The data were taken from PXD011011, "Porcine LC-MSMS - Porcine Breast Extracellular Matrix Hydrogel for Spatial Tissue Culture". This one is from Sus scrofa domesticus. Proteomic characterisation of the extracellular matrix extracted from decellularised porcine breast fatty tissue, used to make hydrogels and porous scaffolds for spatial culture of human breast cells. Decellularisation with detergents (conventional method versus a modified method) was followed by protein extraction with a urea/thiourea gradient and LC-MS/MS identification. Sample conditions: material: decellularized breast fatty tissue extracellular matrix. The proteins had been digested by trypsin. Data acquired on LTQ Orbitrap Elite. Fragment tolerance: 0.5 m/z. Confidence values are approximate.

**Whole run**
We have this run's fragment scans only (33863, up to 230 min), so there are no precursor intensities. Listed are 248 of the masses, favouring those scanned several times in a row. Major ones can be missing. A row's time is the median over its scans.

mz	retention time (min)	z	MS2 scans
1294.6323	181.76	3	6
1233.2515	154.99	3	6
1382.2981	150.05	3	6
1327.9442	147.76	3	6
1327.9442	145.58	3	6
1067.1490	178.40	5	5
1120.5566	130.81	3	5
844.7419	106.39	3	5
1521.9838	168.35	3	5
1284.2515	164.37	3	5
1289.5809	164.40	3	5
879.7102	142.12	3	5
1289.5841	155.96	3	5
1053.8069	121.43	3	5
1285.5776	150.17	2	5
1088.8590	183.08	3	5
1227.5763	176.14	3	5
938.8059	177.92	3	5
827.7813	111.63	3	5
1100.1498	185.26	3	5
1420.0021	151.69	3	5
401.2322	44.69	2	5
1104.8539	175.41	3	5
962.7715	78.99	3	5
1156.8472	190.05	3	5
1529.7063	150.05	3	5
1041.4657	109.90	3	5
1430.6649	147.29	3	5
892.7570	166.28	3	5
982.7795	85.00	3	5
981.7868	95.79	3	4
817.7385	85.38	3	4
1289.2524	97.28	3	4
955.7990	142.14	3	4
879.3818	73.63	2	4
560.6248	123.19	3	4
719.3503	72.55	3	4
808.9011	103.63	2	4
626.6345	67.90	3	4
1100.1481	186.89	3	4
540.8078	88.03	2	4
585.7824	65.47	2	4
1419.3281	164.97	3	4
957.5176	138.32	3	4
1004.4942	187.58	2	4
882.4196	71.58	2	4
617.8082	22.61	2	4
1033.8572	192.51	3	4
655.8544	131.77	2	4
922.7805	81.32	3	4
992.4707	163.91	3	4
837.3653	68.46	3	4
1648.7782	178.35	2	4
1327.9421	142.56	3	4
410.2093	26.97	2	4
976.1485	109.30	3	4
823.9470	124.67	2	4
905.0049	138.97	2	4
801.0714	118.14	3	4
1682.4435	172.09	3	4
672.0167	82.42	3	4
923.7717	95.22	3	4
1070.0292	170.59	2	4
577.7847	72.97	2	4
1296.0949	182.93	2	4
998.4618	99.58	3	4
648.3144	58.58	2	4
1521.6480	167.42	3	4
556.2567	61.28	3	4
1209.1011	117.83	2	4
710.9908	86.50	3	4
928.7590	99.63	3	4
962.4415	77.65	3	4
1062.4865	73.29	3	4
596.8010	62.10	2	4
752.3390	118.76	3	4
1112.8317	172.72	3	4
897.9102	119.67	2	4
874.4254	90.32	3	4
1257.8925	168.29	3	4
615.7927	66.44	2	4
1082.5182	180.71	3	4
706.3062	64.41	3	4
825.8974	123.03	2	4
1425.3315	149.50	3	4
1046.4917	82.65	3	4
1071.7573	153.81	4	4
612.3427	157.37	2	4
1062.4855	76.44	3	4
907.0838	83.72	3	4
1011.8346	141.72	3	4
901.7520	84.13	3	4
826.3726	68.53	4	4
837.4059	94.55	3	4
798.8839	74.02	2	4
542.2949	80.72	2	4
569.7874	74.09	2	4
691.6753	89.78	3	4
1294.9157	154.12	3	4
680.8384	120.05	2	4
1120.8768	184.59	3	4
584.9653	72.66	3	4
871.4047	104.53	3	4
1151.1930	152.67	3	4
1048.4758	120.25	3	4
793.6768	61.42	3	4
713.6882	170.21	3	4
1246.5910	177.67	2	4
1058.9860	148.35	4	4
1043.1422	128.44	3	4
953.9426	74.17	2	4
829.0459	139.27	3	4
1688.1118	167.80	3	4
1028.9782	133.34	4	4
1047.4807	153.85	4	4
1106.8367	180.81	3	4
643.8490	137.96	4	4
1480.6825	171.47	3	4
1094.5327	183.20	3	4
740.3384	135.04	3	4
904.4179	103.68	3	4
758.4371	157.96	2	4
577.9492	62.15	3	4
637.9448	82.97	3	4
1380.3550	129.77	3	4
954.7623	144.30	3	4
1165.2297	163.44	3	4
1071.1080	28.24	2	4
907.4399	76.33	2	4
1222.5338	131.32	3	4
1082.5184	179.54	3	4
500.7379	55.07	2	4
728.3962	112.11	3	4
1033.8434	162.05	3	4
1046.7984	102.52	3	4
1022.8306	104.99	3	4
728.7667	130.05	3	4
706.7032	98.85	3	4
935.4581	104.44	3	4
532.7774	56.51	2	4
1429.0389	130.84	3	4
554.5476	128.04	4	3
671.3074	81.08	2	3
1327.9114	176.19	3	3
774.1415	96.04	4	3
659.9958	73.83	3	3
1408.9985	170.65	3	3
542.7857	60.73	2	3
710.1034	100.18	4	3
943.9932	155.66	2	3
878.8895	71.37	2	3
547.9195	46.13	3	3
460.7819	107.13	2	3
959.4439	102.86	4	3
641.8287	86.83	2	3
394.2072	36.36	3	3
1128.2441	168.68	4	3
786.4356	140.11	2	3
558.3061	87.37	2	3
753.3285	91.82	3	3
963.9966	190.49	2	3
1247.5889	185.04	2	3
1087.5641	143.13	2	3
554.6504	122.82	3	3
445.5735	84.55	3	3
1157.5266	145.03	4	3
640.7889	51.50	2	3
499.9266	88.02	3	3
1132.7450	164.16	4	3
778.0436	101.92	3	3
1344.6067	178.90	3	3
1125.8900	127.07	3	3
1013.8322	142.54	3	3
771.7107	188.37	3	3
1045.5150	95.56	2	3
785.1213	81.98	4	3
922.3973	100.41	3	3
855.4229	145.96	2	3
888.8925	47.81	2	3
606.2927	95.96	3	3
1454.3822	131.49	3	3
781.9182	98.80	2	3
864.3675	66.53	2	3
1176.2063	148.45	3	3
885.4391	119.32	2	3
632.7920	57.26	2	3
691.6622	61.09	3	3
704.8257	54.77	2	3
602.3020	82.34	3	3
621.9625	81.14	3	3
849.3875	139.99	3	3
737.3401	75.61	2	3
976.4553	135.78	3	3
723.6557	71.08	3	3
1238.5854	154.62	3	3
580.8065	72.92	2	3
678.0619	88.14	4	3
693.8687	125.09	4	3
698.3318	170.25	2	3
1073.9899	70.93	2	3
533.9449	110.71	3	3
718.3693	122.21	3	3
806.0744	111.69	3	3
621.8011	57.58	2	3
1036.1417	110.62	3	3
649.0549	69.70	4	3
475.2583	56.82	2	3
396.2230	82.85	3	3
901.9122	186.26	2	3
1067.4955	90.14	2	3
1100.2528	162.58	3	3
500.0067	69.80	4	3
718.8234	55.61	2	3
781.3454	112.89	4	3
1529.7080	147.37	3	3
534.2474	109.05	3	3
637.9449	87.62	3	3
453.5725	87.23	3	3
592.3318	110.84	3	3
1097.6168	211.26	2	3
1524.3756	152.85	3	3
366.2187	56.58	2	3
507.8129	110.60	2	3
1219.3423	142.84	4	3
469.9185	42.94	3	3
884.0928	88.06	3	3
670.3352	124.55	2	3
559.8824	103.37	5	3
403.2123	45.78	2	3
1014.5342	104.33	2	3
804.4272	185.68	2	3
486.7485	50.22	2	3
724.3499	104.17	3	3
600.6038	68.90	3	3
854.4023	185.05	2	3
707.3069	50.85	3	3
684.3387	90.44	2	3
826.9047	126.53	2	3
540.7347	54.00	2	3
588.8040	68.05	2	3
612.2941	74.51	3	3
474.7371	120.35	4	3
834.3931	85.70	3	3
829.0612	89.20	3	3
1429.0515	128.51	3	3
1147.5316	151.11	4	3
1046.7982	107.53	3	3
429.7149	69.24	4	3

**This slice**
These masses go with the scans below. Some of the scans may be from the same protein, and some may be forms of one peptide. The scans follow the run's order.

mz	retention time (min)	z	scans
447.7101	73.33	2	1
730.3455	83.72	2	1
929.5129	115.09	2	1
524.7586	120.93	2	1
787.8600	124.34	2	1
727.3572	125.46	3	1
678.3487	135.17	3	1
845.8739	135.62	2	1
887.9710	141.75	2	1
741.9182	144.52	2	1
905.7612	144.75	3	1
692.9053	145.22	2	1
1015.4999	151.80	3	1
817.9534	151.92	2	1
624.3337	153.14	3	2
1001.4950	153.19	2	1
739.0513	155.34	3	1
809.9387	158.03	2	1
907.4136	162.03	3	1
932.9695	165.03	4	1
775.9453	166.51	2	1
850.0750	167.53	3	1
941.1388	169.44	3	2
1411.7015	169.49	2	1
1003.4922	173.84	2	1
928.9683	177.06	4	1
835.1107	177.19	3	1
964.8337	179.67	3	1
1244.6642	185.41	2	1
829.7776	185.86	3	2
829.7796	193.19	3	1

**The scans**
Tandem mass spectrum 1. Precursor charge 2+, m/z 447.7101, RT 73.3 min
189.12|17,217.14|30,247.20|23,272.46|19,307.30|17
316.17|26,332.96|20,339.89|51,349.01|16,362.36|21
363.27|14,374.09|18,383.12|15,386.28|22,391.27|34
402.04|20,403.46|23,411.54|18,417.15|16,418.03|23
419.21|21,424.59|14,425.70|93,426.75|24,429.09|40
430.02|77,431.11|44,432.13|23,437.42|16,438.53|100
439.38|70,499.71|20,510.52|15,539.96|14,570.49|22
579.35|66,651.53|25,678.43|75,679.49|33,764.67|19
Call: SEVC[Carbamidomethyl]FPR
Confidence: 95%
Matched peaks:
a2 189.12
b2 217.14
b3 316.17
y5++ 339.89
p-H2O++ 438.53
y4 579.35
y5 678.43
y5 isotope 679.49

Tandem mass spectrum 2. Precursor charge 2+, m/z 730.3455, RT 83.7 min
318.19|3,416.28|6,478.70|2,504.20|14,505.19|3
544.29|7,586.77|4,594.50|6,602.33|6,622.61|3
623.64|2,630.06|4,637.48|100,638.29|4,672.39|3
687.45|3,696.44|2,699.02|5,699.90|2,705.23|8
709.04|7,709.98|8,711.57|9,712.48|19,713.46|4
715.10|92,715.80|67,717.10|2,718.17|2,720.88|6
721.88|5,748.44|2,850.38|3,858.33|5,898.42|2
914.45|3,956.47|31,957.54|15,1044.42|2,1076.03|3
Call: GEP[Oxidation]GFP[Oxidation]GALGEP[Oxidation]GAR
Confidence: 40%
Matched peaks:
y4 416.28
y10++ 478.70
b5 504.20
b5 isotope 505.19
y6 602.33
y13++ 637.48
y7 715.10
b9 858.33
y10 956.47
y10 isotope 957.54
b11 1044.42

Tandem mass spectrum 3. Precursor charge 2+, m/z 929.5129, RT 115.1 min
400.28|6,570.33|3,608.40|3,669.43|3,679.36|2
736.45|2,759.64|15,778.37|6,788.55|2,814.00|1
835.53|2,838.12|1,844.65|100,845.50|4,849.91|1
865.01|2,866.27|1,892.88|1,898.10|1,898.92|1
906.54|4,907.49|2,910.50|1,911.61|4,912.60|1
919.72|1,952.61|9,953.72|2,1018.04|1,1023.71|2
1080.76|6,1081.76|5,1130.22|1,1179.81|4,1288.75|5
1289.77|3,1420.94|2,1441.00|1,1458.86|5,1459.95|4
Call: GLP[Oxidation]GPP[Oxidation]GAVGAP[Oxidation]GIVGIPQR
Confidence: 70%
Matched peaks:
y3 400.28
y5 570.33
b7 608.40
y6 669.43
b8 679.36
y16++ 759.64
b9 778.37
b10 835.53
y18++ 844.65
b11 906.54
b11 isotope 907.49
y9 952.61
y9 isotope 953.72
y11 1080.76
y11 isotope 1081.76
y12 1179.81
b15 1288.75
b17 1458.86
b17 isotope 1459.95

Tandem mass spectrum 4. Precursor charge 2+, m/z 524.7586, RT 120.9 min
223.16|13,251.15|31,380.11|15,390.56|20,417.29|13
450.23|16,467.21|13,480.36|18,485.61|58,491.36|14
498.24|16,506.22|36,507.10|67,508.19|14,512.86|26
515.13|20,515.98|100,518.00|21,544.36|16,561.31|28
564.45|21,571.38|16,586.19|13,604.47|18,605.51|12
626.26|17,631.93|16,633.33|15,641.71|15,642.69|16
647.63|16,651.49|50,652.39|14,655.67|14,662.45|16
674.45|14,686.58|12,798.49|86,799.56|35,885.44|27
Call: YSFSFELR
Confidence: 98%
Matched peaks:
a2 223.16
b2 251.15
b3-H2O 380.11
y3 417.29
b4-H2O 467.21
p-H2O++ 515.98
y4 564.45
y5-H2O 633.33
y5 651.49
y5 isotope 652.39
y6 798.49
y6 isotope 799.56
y7 885.44

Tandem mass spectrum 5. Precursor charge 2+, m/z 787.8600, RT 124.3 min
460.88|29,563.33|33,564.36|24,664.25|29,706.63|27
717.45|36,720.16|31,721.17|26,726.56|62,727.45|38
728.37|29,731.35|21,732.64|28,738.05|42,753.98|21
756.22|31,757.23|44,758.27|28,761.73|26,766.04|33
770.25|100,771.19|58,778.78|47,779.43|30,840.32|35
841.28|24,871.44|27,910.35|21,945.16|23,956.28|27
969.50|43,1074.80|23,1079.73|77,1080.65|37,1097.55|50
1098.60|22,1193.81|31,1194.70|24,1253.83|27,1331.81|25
Call: DQSFQENYAGIFR
Confidence: 90%
Matched peaks:
y5 563.33
y6 726.56
y6 isotope 727.45
p-H2O++ 778.78
y7 840.32
y8 969.50
y9 1097.55
y9 isotope 1098.60
y11 1331.81

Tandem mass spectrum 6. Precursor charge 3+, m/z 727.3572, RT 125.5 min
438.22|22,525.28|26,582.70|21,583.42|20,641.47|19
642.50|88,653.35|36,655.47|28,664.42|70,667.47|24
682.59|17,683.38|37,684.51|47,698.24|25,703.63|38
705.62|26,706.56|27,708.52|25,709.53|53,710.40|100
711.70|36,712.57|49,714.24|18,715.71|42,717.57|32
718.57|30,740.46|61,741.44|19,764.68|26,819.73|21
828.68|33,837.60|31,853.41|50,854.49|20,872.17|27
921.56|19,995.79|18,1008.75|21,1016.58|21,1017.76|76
Call: GDNAHLSIINEYLSQSYQK
Confidence: 90%
Matched peaks:
y3 438.22
y4 525.28
b11++ 582.70
y5 653.35
b12-H2O++ 655.47
b12++ 664.42
y18+++ 708.52
y6 740.46
y6 isotope 741.44
b14++ 764.68
b15++ 828.68
y7 853.41
y7 isotope 854.49
b16++ 872.17
b9 921.56
y8 1016.58
b18++ 1017.76

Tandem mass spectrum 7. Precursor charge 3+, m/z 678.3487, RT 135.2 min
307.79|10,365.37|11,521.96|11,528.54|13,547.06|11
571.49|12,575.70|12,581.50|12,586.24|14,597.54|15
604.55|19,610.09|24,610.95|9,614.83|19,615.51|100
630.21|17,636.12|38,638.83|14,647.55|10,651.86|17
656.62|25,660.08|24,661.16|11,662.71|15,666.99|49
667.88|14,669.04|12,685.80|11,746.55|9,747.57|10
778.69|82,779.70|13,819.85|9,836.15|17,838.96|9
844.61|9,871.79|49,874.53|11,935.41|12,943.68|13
Call: QYGEWVEVVVDDRLPTK
Confidence: 99%
Matched peaks:
y5++ 307.79
y6++ 365.37
y9++ 521.96
y10++ 571.49
y15+++ 581.50
y11++ 636.12
y12++ 685.80
y13++ 778.69
b14-H2O++ 836.15
y7 844.61
y15++ 871.79

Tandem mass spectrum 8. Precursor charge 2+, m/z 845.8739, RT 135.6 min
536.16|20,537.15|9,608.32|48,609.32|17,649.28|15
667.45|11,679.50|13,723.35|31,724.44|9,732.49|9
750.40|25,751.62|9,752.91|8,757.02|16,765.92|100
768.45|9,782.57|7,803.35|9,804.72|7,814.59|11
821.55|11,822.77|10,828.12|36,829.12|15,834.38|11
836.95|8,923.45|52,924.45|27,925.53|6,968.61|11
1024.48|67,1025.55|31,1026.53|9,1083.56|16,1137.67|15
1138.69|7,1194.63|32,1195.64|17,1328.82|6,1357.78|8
Call: EGFYGLTAEDPFGC[Carbamidomethyl]K
Confidence: 99%
Matched peaks:
b5-H2O 536.16
b5-H2O isotope 537.15
y5 608.32
y5 isotope 609.32
b6-H2O 649.28
b6 667.45
y12++ 679.50
y6 723.35
y6 isotope 724.44
b7-H2O 750.40
y13++ 752.91
b7 768.45
b8-H2O 821.55
y7-H2O 834.38
p-H2O++ 836.95
y8 923.45
y8 isotope 924.45
b9 968.61
y9 1024.48
y9 isotope 1025.55
b10 1083.56
y10 1137.67
y10 isotope 1138.69
y11 1194.63
y11 isotope 1195.64
y12 1357.78

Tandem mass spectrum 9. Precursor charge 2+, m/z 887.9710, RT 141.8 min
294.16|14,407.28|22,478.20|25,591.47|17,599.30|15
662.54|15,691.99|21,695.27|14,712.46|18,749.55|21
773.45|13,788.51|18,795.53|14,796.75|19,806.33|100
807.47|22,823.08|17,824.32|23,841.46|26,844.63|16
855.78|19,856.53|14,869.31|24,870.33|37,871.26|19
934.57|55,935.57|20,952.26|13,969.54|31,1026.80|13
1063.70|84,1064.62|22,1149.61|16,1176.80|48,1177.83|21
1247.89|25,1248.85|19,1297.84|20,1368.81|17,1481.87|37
Call: ANVDQALEQGSALALFK
Confidence: 99%
Matched peaks:
y2 294.16
y3 407.28
y4 478.20
y5 591.47
b6 599.30
y6 662.54
b7-NH3 695.27
b7 712.46
y7 749.55
y8-H2O 788.51
y15++ 795.53
y8 806.33
y8 isotope 807.47
b8-NH3 824.32
b8 841.46
y9 934.57
y9 isotope 935.57
b9 969.54
b10 1026.80
y10 1063.70
y10 isotope 1064.62
y11 1176.80
y11 isotope 1177.83
y12 1247.89
y12 isotope 1248.85
b13 1297.84
b14 1368.81
b15 1481.87

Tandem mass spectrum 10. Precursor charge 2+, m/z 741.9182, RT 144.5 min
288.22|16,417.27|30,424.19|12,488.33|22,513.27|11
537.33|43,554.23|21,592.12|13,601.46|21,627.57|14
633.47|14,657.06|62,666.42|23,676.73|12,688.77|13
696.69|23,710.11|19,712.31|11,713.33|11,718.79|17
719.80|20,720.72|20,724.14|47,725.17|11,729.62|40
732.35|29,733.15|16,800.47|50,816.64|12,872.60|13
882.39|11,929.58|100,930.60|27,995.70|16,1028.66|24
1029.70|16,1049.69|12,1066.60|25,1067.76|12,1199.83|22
Call: GLIGNVEAQLAEIR
Confidence: 99%
Matched peaks:
y2 288.22
y3 417.27
y4 488.33
b6-NH3 537.33
y5 601.46
y12++ 657.06
b7-NH3 666.42
y6 729.62
y7 800.47
b9 882.39
y8 929.58
y8 isotope 930.60
b10 995.70
y9 1028.66
y9 isotope 1029.70
b11-NH3 1049.69
b11 1066.60
b11 isotope 1067.76
y11 1199.83

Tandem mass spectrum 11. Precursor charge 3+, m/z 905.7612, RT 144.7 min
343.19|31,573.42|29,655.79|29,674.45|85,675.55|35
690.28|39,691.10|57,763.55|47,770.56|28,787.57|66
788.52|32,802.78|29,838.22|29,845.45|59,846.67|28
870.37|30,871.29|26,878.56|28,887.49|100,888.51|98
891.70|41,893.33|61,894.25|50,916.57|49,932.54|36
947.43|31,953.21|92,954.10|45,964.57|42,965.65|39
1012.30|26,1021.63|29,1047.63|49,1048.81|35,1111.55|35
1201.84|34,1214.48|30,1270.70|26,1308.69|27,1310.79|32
Call: SRELDEYFAQANDQMEITDGLIR via the M+1 peak
Confidence: 85%
Other candidates: SRELDEYFAQAN[Deamidated]DQMEITDGLIR (10%)
A deamidated peptide is hard to tell from a heavier isotope of the unmodified one.
Matched peaks, assuming the first:
y5 573.42
b11++ 655.79
y6 674.45
y6 isotope 675.55
b13++ 770.56
y7 787.57
y7 isotope 788.52
y14++ 802.78
y15++ 838.22
b7 893.33
y8 916.57
b16++ 964.57
b17-H2O++ 1012.30
y9 1047.63
y9 isotope 1048.81
b9 1111.55
b21++ 1214.48
b22++ 1270.70
b11 1310.79

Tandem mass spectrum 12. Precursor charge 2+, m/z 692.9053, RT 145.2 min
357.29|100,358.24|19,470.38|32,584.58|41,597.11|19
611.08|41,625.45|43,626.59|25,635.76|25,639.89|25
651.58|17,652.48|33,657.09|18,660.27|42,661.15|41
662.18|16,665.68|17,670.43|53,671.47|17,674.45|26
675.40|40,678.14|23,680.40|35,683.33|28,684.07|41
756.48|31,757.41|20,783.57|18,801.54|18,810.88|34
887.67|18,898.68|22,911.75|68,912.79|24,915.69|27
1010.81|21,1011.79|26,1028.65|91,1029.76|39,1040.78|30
Call: SSGLETLLNIPIK
Confidence: 99%
Matched peaks:
y3 357.29
y3 isotope 358.24
y4 470.38
y5 584.58
y11-H2O++ 597.11
b7-H2O 670.43
b7-H2O isotope 671.47
p-H2O++ 684.07
b8-H2O 783.57
b8 801.54
y7 810.88
b9-NH3 898.68
y8 911.75
y8 isotope 912.79
b9 915.69
b10-H2O 1010.81
b10-NH3 1011.79
b10 1028.65
b10 isotope 1029.76
y9 1040.78

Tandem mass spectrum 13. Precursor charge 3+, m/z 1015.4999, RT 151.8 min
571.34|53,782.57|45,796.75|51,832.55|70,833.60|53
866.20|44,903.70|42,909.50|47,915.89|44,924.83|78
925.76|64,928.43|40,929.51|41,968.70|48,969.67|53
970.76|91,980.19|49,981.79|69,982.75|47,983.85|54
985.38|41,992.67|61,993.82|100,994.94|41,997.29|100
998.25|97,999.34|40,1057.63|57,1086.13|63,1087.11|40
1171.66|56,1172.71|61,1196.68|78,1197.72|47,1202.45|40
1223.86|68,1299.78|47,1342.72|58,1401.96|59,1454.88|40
Call: ELEQVC[Carbamidomethyl]NPIISGLYQGAGGPGAGGFGAQAPK via the M+1 peak
Confidence: 35%
Other candidates: ELEQVC[Carbamidomethyl]NPIISGLYQ[Deamidated]GAGGPGAGGFGAQAPK (20%); ELEQVC[Carbamidomethyl]N[Deamidated]PIISGLYQGAGGPGAGGFGAQAPK (15%); ELEQ[Deamidated]VC[Carbamidomethyl]NPIISGLYQGAGGPGAGGFGAQAPK (15%)
Matched peaks, assuming the first:
y6 571.34
y9 832.55
y21++ 924.83
y12 1057.63
y24++ 1086.13
y14 1171.66
b10 1196.68
b10 isotope 1197.72
y16 1299.78

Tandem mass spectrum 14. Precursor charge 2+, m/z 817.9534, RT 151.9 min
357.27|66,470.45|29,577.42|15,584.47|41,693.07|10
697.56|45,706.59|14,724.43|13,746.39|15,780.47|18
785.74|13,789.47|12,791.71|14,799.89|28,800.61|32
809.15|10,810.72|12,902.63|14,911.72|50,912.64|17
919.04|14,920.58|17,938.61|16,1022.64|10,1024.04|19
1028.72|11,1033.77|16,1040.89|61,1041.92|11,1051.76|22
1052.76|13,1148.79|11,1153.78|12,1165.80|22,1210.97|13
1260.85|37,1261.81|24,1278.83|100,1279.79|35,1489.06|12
Compared with scan 12, the neutral mass is about 250.10 Da heavier. Recurring here: that scan's y3, y4, y5, y7, y8 and y9. Shifted by that mass: that scan's b8 to 1051.76 (b10 here), b9 to 1165.80 (b11 here), b10 to 1278.83 (b12 here).
Call: SYSSGLETLLNIPIK
Confidence: 99%
Matched peaks:
y3 357.27
y4 470.45
b6-H2O 577.42
y5 584.47
y13++ 693.07
y6 697.56
b7 724.43
p-H2O++ 809.15
y7 810.72
y8 911.72
y8 isotope 912.64
b9-H2O 920.58
b9 938.61
y9 1040.89
y9 isotope 1041.92
b10 1051.76
b10 isotope 1052.76
y10 1153.78
b11 1165.80
y11 1210.97
b12-H2O 1260.85
b12 1278.83
b12 isotope 1279.79
b14 1489.06

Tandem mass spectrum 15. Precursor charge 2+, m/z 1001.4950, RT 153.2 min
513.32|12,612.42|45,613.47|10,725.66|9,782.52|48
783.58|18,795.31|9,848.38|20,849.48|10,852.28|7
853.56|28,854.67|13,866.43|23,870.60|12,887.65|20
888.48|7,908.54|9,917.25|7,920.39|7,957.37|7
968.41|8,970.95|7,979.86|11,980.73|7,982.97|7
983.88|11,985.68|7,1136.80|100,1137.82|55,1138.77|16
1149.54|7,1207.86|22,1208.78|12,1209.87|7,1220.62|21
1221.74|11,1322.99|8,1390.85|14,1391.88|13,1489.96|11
Call: LGC[Carbamidomethyl]FSDDAPWAGIVQRPL
Confidence: 99%
Matched peaks:
y4 513.32
y5 612.42
y5 isotope 613.47
y6 725.66
y7 782.52
y7 isotope 783.58
b7 795.31
b8-H2O 848.38
b8-H2O isotope 849.48
y8 853.56
y8 isotope 854.67
b8 866.43
b16++ 887.65
y10 1136.80
y10 isotope 1137.82
b10 1149.54
y11 1207.86
y11 isotope 1208.78
b11 1220.62
b11 isotope 1221.74
y12 1322.99
b13 1390.85
b13 isotope 1391.88
b14 1489.96

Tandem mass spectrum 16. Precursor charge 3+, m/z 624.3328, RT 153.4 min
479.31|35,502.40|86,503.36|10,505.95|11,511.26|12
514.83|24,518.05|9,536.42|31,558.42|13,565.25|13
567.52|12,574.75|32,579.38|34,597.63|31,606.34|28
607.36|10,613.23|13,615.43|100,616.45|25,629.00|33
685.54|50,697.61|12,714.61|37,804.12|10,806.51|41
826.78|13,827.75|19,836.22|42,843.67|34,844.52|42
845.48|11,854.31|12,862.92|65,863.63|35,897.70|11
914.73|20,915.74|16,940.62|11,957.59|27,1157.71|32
Call: SIQNDSQAIAEVLNQLK
Confidence: 99%
Matched peaks:
b9++ 479.31
y4 502.40
y4 isotope 503.36
b5 558.42
b11++ 579.38
y5 615.43
y5 isotope 616.45
b12++ 629.00
b13++ 685.54
y6-NH3 697.61
y6 714.61
b15++ 806.51
y15++ 836.22
y7 843.67
b8 844.52
b8 isotope 845.48
b16-H2O++ 854.31
b16++ 862.92
y8 914.73
b9-NH3 940.62
b9 957.59
b11 1157.71

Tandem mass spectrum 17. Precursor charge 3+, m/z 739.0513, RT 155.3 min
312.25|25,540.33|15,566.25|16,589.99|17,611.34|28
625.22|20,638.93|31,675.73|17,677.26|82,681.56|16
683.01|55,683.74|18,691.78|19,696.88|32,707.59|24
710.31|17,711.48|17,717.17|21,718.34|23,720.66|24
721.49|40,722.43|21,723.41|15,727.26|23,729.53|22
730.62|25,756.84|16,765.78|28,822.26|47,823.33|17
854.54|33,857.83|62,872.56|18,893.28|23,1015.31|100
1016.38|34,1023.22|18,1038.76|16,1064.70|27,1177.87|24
Call: SVDEAALHAAVIAINEAIDHR
Confidence: 99%
Matched peaks:
y2 312.25
y4 540.33
y5 611.34
b13++ 625.22
y18+++ 638.93
y19+++ 677.26
b14++ 681.56
y13++ 696.88
y20+++ 710.31
b15-H2O++ 729.53
y14++ 765.78
y15++ 822.26
y7 854.54
y16++ 857.83
y17++ 893.28
y19++ 1015.31
y9 1038.76
b11 or y20++ 1064.70
b12 1177.87

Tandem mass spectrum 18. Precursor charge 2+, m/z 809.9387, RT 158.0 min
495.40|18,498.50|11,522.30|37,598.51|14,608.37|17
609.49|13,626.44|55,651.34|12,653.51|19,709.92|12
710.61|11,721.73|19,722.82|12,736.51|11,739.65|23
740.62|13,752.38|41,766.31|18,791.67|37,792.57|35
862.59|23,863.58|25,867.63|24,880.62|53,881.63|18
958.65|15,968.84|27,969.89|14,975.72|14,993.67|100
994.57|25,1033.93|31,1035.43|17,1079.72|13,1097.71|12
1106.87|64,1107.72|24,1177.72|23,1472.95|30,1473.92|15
Call: SLLQAILQTEDM[Oxidation]LK
Confidence: 99%
Matched peaks:
b5-H2O 495.40
y4 522.30
a6 598.51
b6-H2O 608.37
b6 626.44
y5 651.34
y11++ 653.51
b7-H2O 721.73
b7 739.65
b7 isotope 740.62
y6 752.38
y7-H2O 862.59
y7-NH3 863.58
b8 867.63
y7 880.62
y7 isotope 881.63
b9 968.84
b9 isotope 969.89
y8-H2O 975.72
y8 993.67
y8 isotope 994.57
b10-H2O 1079.72
b10 1097.71
y9 1106.87
y9 isotope 1107.72
y10 1177.72
b13 1472.95
b13 isotope 1473.92

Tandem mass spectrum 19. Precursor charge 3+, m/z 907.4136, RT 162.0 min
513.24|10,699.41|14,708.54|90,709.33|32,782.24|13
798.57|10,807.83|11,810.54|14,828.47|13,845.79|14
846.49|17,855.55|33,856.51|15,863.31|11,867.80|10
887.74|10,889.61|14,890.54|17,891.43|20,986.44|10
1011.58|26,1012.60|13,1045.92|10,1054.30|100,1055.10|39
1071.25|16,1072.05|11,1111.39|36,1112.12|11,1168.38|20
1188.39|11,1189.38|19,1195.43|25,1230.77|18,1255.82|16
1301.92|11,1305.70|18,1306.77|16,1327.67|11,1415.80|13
Call: ADSILNPDGFAGFPC[Carbamidomethyl]DSYNVFTANK
Confidence: 90%
Matched peaks:
y12-H2O++ 699.41
y12++ 708.54
y13++ or b15++ 782.24
y14++ 810.54
y15++ 845.79
y19++ 1054.30
b20++ 1071.25
y20++ 1111.39
b22++ 1195.43
b23++ 1230.77
b13 1305.70
b13 isotope 1306.77
y12 1415.80

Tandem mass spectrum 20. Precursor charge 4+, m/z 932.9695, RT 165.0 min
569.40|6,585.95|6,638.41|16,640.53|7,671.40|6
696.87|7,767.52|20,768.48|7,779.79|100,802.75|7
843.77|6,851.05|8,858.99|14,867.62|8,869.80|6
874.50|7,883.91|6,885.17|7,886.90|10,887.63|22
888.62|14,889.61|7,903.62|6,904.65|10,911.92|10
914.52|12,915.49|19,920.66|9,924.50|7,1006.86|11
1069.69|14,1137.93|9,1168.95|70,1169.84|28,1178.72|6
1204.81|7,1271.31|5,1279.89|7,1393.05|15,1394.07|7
Call: FVDVIHTDAAPIIPNLGFGM[Oxidation]SQTVGHLDFFPN[Deamidated]GGK
Confidence: 50%
Other candidates: FVDVIHTDAAPIIPNLGFGM[Oxidation]SQTVGHLDFFPNGGK via the M+1 peak (20%); FVDVIHTDAAPIIPNLGFGMSQTVGHLDFFP[Oxidation]NGGK via the M+1 peak (20%)
Matched peaks, assuming the first:
b12++ 640.53
y7 767.52
y7 isotope 768.48
y22+++ 779.79
b15++ 802.75
b16++ 858.99
b17++ or y25+++ 887.63
b10 1069.69
y22++ 1168.95
b12 1279.89
b13 or y27-H2O++ 1393.05

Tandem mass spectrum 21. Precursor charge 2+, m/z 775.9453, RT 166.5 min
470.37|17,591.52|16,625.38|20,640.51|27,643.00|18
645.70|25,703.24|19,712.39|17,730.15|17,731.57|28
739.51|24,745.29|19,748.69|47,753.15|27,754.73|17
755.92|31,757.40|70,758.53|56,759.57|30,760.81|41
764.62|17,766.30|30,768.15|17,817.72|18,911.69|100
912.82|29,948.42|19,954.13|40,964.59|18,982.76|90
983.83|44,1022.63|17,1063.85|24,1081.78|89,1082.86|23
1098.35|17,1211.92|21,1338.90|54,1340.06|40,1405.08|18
Call: IVGAEVAYFIEVLK
Confidence: 99%
Matched peaks:
b5 470.37
b7 640.51
y6-NH3 731.57
y6 748.69
y7 911.69
y7 isotope 912.82
y8 982.76
y8 isotope 983.83
b10 or y9-H2O 1063.85
y9 1081.78
y9 isotope 1082.86
y12 1338.90
y12 isotope 1340.06

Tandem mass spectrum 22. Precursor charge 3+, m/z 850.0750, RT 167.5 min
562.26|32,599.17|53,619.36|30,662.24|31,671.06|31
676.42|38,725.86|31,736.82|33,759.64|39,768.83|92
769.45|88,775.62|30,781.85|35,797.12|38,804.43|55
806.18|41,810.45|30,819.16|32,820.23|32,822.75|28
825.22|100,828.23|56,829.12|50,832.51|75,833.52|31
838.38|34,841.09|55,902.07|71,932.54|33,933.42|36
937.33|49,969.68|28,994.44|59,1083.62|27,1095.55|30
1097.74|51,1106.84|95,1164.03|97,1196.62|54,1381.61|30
Call: ELEQVC[Carbamidomethyl]NPIISGLYQGAGGPGAGGFG
Confidence: 90%
Matched peaks:
y7 562.26
y8 619.36
y9 676.42
y11 804.43
y12 932.54
b17++ 937.33
b19++ 994.44
b9 1083.62
y13 1095.55
b22-H2O++ 1097.74
b22++ 1106.84
b24++ 1164.03
b10 1196.62

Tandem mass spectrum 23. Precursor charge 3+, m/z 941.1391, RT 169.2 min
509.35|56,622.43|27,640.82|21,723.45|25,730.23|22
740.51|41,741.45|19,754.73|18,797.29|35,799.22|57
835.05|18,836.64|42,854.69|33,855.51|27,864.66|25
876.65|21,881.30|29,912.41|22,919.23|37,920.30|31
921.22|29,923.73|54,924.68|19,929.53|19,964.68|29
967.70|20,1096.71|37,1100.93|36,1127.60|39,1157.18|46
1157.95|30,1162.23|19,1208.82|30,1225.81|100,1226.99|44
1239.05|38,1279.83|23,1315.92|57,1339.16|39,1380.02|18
Call: NPNAMLVNLEEPLASTYQDVLYQAK
Confidence: 99%
Matched peaks:
y4 509.35
y5 622.43
b7-NH3 723.45
b7 740.51
b7 isotope 741.45
y14++ 799.22
y7 836.64
b8 854.69
b17++ 929.53
y8 964.68
b9 967.70
b10 1096.71
b20++ 1100.93
y9 1127.60
b21++ 1157.18
b11-NH3 1208.82
b11 1225.81
b11 isotope 1226.99
b22++ 1239.05
y11 1315.92

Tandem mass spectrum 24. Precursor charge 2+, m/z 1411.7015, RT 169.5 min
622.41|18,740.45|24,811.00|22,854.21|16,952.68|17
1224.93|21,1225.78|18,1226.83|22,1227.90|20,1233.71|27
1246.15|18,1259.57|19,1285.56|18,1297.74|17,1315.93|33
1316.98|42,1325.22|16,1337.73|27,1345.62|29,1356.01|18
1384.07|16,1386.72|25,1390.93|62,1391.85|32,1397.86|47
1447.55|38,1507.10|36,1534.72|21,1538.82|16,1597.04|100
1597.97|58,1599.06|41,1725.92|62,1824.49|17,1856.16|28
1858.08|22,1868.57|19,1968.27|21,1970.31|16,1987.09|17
Call: NPNAMLVNLEEPLASTYQDVLYQAK via the M+1 peak
Confidence: 60%
Other candidates: NPNAMLVN[Deamidated]LEEPLASTYQDVLYQAK (10%); NPNAMLVNLEEPLASTYQ[Deamidated]DVLYQAK (5%)
Matched peaks, assuming the first:
y5 622.41
b7 740.45
y11-H2O 1297.74
y11 1315.93
y24-H2O++ 1345.62
y12 1386.72
b14 1507.10
y14 1597.04
y14 isotope 1597.97
y15 1725.92
b17 1858.08
y17 1968.27

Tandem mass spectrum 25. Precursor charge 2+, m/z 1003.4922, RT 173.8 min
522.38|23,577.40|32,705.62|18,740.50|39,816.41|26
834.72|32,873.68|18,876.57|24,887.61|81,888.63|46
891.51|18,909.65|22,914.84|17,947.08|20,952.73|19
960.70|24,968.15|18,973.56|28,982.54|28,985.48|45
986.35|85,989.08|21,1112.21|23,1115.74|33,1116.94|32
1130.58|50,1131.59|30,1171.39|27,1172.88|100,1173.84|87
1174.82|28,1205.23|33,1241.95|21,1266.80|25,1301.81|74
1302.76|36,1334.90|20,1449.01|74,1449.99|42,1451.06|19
Call: EIDSLFEGIDFYTSITR
Confidence: 90%
Matched peaks:
y5 577.40
b6 705.62
y6 740.50
b7-H2O 816.41
b7 834.72
b8-H2O or y15-H2O++ 873.68
y7 887.61
y7 isotope 888.63
b8 891.51
y9 1115.74
y10 1172.88
y10 isotope 1173.84
b11 1266.80
y11 1301.81
y11 isotope 1302.76
y12 1449.01
y12 isotope 1449.99

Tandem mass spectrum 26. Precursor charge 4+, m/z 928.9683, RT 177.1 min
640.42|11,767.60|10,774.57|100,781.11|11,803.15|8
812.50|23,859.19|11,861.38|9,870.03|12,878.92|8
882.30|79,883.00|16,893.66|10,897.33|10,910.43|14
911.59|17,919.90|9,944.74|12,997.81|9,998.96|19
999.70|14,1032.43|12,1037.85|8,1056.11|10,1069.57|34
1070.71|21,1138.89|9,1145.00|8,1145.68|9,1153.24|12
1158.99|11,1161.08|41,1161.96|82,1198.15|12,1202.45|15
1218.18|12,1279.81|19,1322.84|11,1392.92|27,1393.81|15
Call: FVDVIHTDAAPIIPNLGFGMSQTVGHLDFFPN[Deamidated]GGK
Confidence: 75%
Matched peaks:
b12++ 640.42
y7 767.60
y22+++ 774.57
b7 812.50
b16++ 859.19
y8 or y25+++ 882.30
y17++ 897.33
b27+++ 944.74
y19++ 998.96
b10 1069.57
b10 isotope 1070.71
y22++ 1161.08
b12 1279.81
y25++ 1322.84
b13 1392.92

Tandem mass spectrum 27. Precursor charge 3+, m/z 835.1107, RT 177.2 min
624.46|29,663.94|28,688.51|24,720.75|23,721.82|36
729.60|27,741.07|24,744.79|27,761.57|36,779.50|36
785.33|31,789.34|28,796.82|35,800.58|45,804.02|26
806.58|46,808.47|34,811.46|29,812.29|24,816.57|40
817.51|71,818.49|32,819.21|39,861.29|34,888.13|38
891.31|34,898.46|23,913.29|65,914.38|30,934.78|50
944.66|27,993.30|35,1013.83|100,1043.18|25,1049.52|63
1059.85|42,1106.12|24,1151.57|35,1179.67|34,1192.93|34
Call: VNM[Oxidation]IAALANVDQALEQGSALALFK
Confidence: 90%
Matched peaks:
y12++ 624.46
y13++ 688.51
b7 729.60
b8 800.58
y8 806.58
y17++ 888.13
y9 934.78
y18++ 944.66
b20++ or b10 1013.83
b21++ 1049.52

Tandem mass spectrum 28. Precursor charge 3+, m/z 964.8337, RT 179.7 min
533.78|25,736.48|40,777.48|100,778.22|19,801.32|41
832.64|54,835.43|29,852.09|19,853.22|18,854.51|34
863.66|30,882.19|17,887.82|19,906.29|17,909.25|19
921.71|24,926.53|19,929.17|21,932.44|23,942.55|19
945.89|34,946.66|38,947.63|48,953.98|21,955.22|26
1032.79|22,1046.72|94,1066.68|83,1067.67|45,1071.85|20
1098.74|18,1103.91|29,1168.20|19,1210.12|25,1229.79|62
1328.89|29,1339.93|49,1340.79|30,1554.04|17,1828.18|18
Call: TVLELMNPEAQLPQVYPFAAELYQK
Confidence: 90%
Matched peaks:
y13++ 777.48
b7 801.32
b15++ 832.64
y18++ 1046.72
y9 1066.68
y9 isotope 1067.67
b19++ 1071.85
b10 1098.74
y19++ 1103.91
y10 1229.79
y11 1328.89
b12 1339.93
b12 isotope 1340.79
y13 1554.04

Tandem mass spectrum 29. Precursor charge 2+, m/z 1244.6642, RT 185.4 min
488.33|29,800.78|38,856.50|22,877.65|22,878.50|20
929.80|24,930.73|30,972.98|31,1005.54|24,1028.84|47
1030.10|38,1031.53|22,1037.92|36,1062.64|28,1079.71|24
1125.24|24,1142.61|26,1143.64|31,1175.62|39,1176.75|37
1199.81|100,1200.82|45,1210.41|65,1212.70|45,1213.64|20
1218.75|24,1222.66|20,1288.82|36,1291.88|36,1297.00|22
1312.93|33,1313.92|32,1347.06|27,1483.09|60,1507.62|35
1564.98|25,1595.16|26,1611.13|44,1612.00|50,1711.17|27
Call: YSSQLAQVQGLIGNVEAQLAEIR via the M+1 peak
Confidence: 90%
Matched peaks:
y4 488.33
y7 800.78
b8 877.65
y8 929.80
b9 1005.54
y9 1028.84
b10 1062.64
y10 1142.61
b11 1175.62
b11 isotope 1176.75
y11 1199.81
y11 isotope 1200.82
b12 1288.82
y12 1312.93
y12 isotope 1313.92
y14 1483.09
y15 1611.13
y15 isotope 1612.00

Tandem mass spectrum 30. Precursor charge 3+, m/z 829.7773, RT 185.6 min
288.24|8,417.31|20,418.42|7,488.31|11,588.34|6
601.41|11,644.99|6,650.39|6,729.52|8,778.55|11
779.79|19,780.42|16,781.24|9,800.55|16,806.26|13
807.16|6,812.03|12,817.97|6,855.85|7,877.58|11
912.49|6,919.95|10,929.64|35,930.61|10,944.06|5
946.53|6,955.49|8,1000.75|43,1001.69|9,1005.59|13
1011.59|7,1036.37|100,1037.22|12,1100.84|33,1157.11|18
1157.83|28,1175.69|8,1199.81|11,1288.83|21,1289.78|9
Against scan 10, this peptide measures about 1004.49 Da heavier. Shared peaks include that scan's y2, y3, y4, y5, y6, y7, y8 and y11.
Call: YSSQLAQVQGLIGNVEAQLAEIR
Confidence: 99%
Matched peaks:
y2 288.24
y3 417.31
y3 isotope 418.42
y4 488.31
b11++ 588.34
y5 601.41
b12++ 644.99
b6 650.39
y6 729.52
b7 778.55
y7 800.55
y15++ 806.26
y16++ 855.85
b8 877.58
y8-NH3 912.49
y17++ 919.95
y8 929.64
y8 isotope 930.61
b18++ 944.06
y18++ 955.49
b19++ 1000.75
b9 1005.59
b20++ 1036.37
b21++ 1100.84
b22++ 1157.11
b11 1175.69
y11 1199.81
b12 1288.83
b12 isotope 1289.78

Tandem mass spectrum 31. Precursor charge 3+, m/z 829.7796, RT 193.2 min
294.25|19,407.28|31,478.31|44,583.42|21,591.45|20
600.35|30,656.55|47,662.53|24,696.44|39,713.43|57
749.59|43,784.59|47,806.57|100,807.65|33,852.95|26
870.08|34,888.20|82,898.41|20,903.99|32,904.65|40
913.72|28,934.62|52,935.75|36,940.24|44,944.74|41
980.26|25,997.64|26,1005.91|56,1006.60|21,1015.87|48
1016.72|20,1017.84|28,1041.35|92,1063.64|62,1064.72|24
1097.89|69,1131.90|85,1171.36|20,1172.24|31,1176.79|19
Compared with scan 27, the neutral mass is about 15.99 Da lighter. The peaks in common include that scan's y8, y9, y17++ and y18++. Moved by the same mass, divided by the ion's charge: that scan's b7 to 713.43, b8 to 784.59, b21++ to 1041.35.
Call: VNMIAALANVDQALEQGSALALFK
Confidence: 99%
Matched peaks:
y2 294.25
y3 407.28
y4 478.31
b6-NH3 583.42
y5 591.45
b6 600.35
b13++ 656.55
y6 662.53
b7-NH3 696.44
b7 713.43
y7 749.59
b8 784.59
y8 806.57
y8 isotope 807.65
y16++ 852.95
b17++ 870.08
y17++ 888.20
b9 898.41
b18-H2O++ 904.65
b18++ 913.72
y9 934.62
y9 isotope 935.75
b19-H2O++ 940.24
y18++ 944.74
y19++ 980.26
b10 997.64
b20++ 1005.91
y20-H2O++ 1006.60
y20++ 1015.87
b21++ 1041.35
y10 1063.64
y10 isotope 1064.72
b22++ 1097.89
b23++ 1171.36
y11 1176.79

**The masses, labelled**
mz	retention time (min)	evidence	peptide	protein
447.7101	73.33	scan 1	SEVC[Carbamidomethyl]FPR	PNLIP
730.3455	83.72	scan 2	GEP[Oxidation]GFP[Oxidation]GALGEP[Oxidation]GAR (only a guess)	COL4A2, if the peptide is right
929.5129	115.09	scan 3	GLP[Oxidation]GPP[Oxidation]GAVGAP[Oxidation]GIVGIPQR (uncertain)	COL4A2, if the peptide is right
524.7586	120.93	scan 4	YSFSFELR	CPA1
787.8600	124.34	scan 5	DQSFQENYAGIFR	Calpain-2 catalytic subunit (A0A8D1V4E1)
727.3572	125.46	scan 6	GDNAHLSIINEYLSQSYQK	ZNF774
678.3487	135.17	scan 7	QYGEWVEVVVDDRLPTK	Calpain-2 catalytic subunit (A0A8D1V4E1)
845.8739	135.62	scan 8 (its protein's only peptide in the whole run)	EGFYGLTAEDPFGC[Carbamidomethyl]K	Laminin subunit beta-1 (A0A8D1QYF3) (rests on one peptide)
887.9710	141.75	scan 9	ANVDQALEQGSALALFK	ZNF774
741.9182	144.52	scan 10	GLIGNVEAQLAEIR	KRT31 (or a close relative)
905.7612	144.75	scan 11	SRELDEYFAQANDQMEITDGLIR via the M+1 peak	Desmoplakin (A0A480EUM4)
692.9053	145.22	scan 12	SSGLETLLNIPIK	Desmoplakin (A0A480EUM4)
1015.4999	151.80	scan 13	ELEQVC[Carbamidomethyl]NPIISGLYQGAGGPGAGGFGAQAPK via the M+1 peak (modification uncertain)	HSPA1B
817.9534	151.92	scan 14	SYSSGLETLLNIPIK	Desmoplakin (A0A480EUM4)
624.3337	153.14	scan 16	SIQNDSQAIAEVLNQLK	Desmoplakin (A0A480EUM4)
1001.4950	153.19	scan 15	LGC[Carbamidomethyl]FSDDAPWAGIVQRPL	PNLIP
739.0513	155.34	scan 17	SVDEAALHAAVIAINEAIDHR	ZNF774
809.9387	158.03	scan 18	SLLQAILQTEDM[Oxidation]LK	Desmoplakin (A0A480EUM4)
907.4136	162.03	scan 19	ADSILNPDGFAGFPC[Carbamidomethyl]DSYNVFTANK	PNLIP
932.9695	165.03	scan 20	FVDVIHTDAAPIIPNLGFGM[Oxidation]SQTVGHLDFFPN[Deamidated]GGK (modification uncertain)	PNLIP
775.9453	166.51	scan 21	IVGAEVAYFIEVLK	PNLIP
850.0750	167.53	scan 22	ELEQVC[Carbamidomethyl]NPIISGLYQGAGGPGAGGFG	HSPA1B
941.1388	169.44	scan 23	NPNAMLVNLEEPLASTYQDVLYQAK	ZNF774
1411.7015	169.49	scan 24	NPNAMLVNLEEPLASTYQDVLYQAK via the M+1 peak (uncertain)	ZNF774, if the peptide is right
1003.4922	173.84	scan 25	EIDSLFEGIDFYTSITR	HSPA1B (or a close relative)
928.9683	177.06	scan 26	FVDVIHTDAAPIIPNLGFGMSQTVGHLDFFPN[Deamidated]GGK (uncertain)	PNLIP, if the peptide is right
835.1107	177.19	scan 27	VNM[Oxidation]IAALANVDQALEQGSALALFK	ZNF774
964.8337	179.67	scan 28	TVLELMNPEAQLPQVYPFAAELYQK	ZNF774
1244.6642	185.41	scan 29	YSSQLAQVQGLIGNVEAQLAEIR via the M+1 peak	KRT31 (or a close relative)
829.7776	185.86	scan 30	YSSQLAQVQGLIGNVEAQLAEIR	KRT31 (or a close relative)
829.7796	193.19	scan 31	VNMIAALANVDQALEQGSALALFK	ZNF774

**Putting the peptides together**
- Scans 1, 15, 19, 20 and 21: 5 peptides of Triacylglycerol lipase (PNLIP, A0A8D0NBL3). These scans cover residues 19-43, 142-155, 217-251 and 290-314 of its 467 residues. Scan 26 may belong here too.
- Scans 5 and 7: 2 peptides of Calpain-2 catalytic subunit (A0A8D1V4E1). These scans cover residues 317-329 and 334-350 of its 889 residues.
- Scans 6, 9, 17, 23, 27, 28 and 31: 6 peptides of Ras GTPase-activating-like protein IQGAP1 (ZNF774, A0A8D1QUC7). These scans cover residues 263-283, 294-318, 355-378, 459-483 and 1295-1313 of its 1709 residues. Scan 24 may belong here too.
- Scans 10, 29 and 30: 2 peptides of Keratin 31 (KRT31, A0A287ART4). These scans cover residues 323-345 of its 430 residues.
- Scans 11, 12, 14, 16 and 18: 5 peptides of Desmoplakin (A0A480EUM4). These scans cover residues 113-135, 720-736, 781-794 and 976-990 of its 2885 residues.
- Scans 13, 22 and 25: 3 peptides of Heat shock 70 kDa protein 1B (HSPA1B, Q6S4N2). These scans cover residues 283-299 and 598-628 of its 641 residues. 1 of the peptides could also come from a close relative.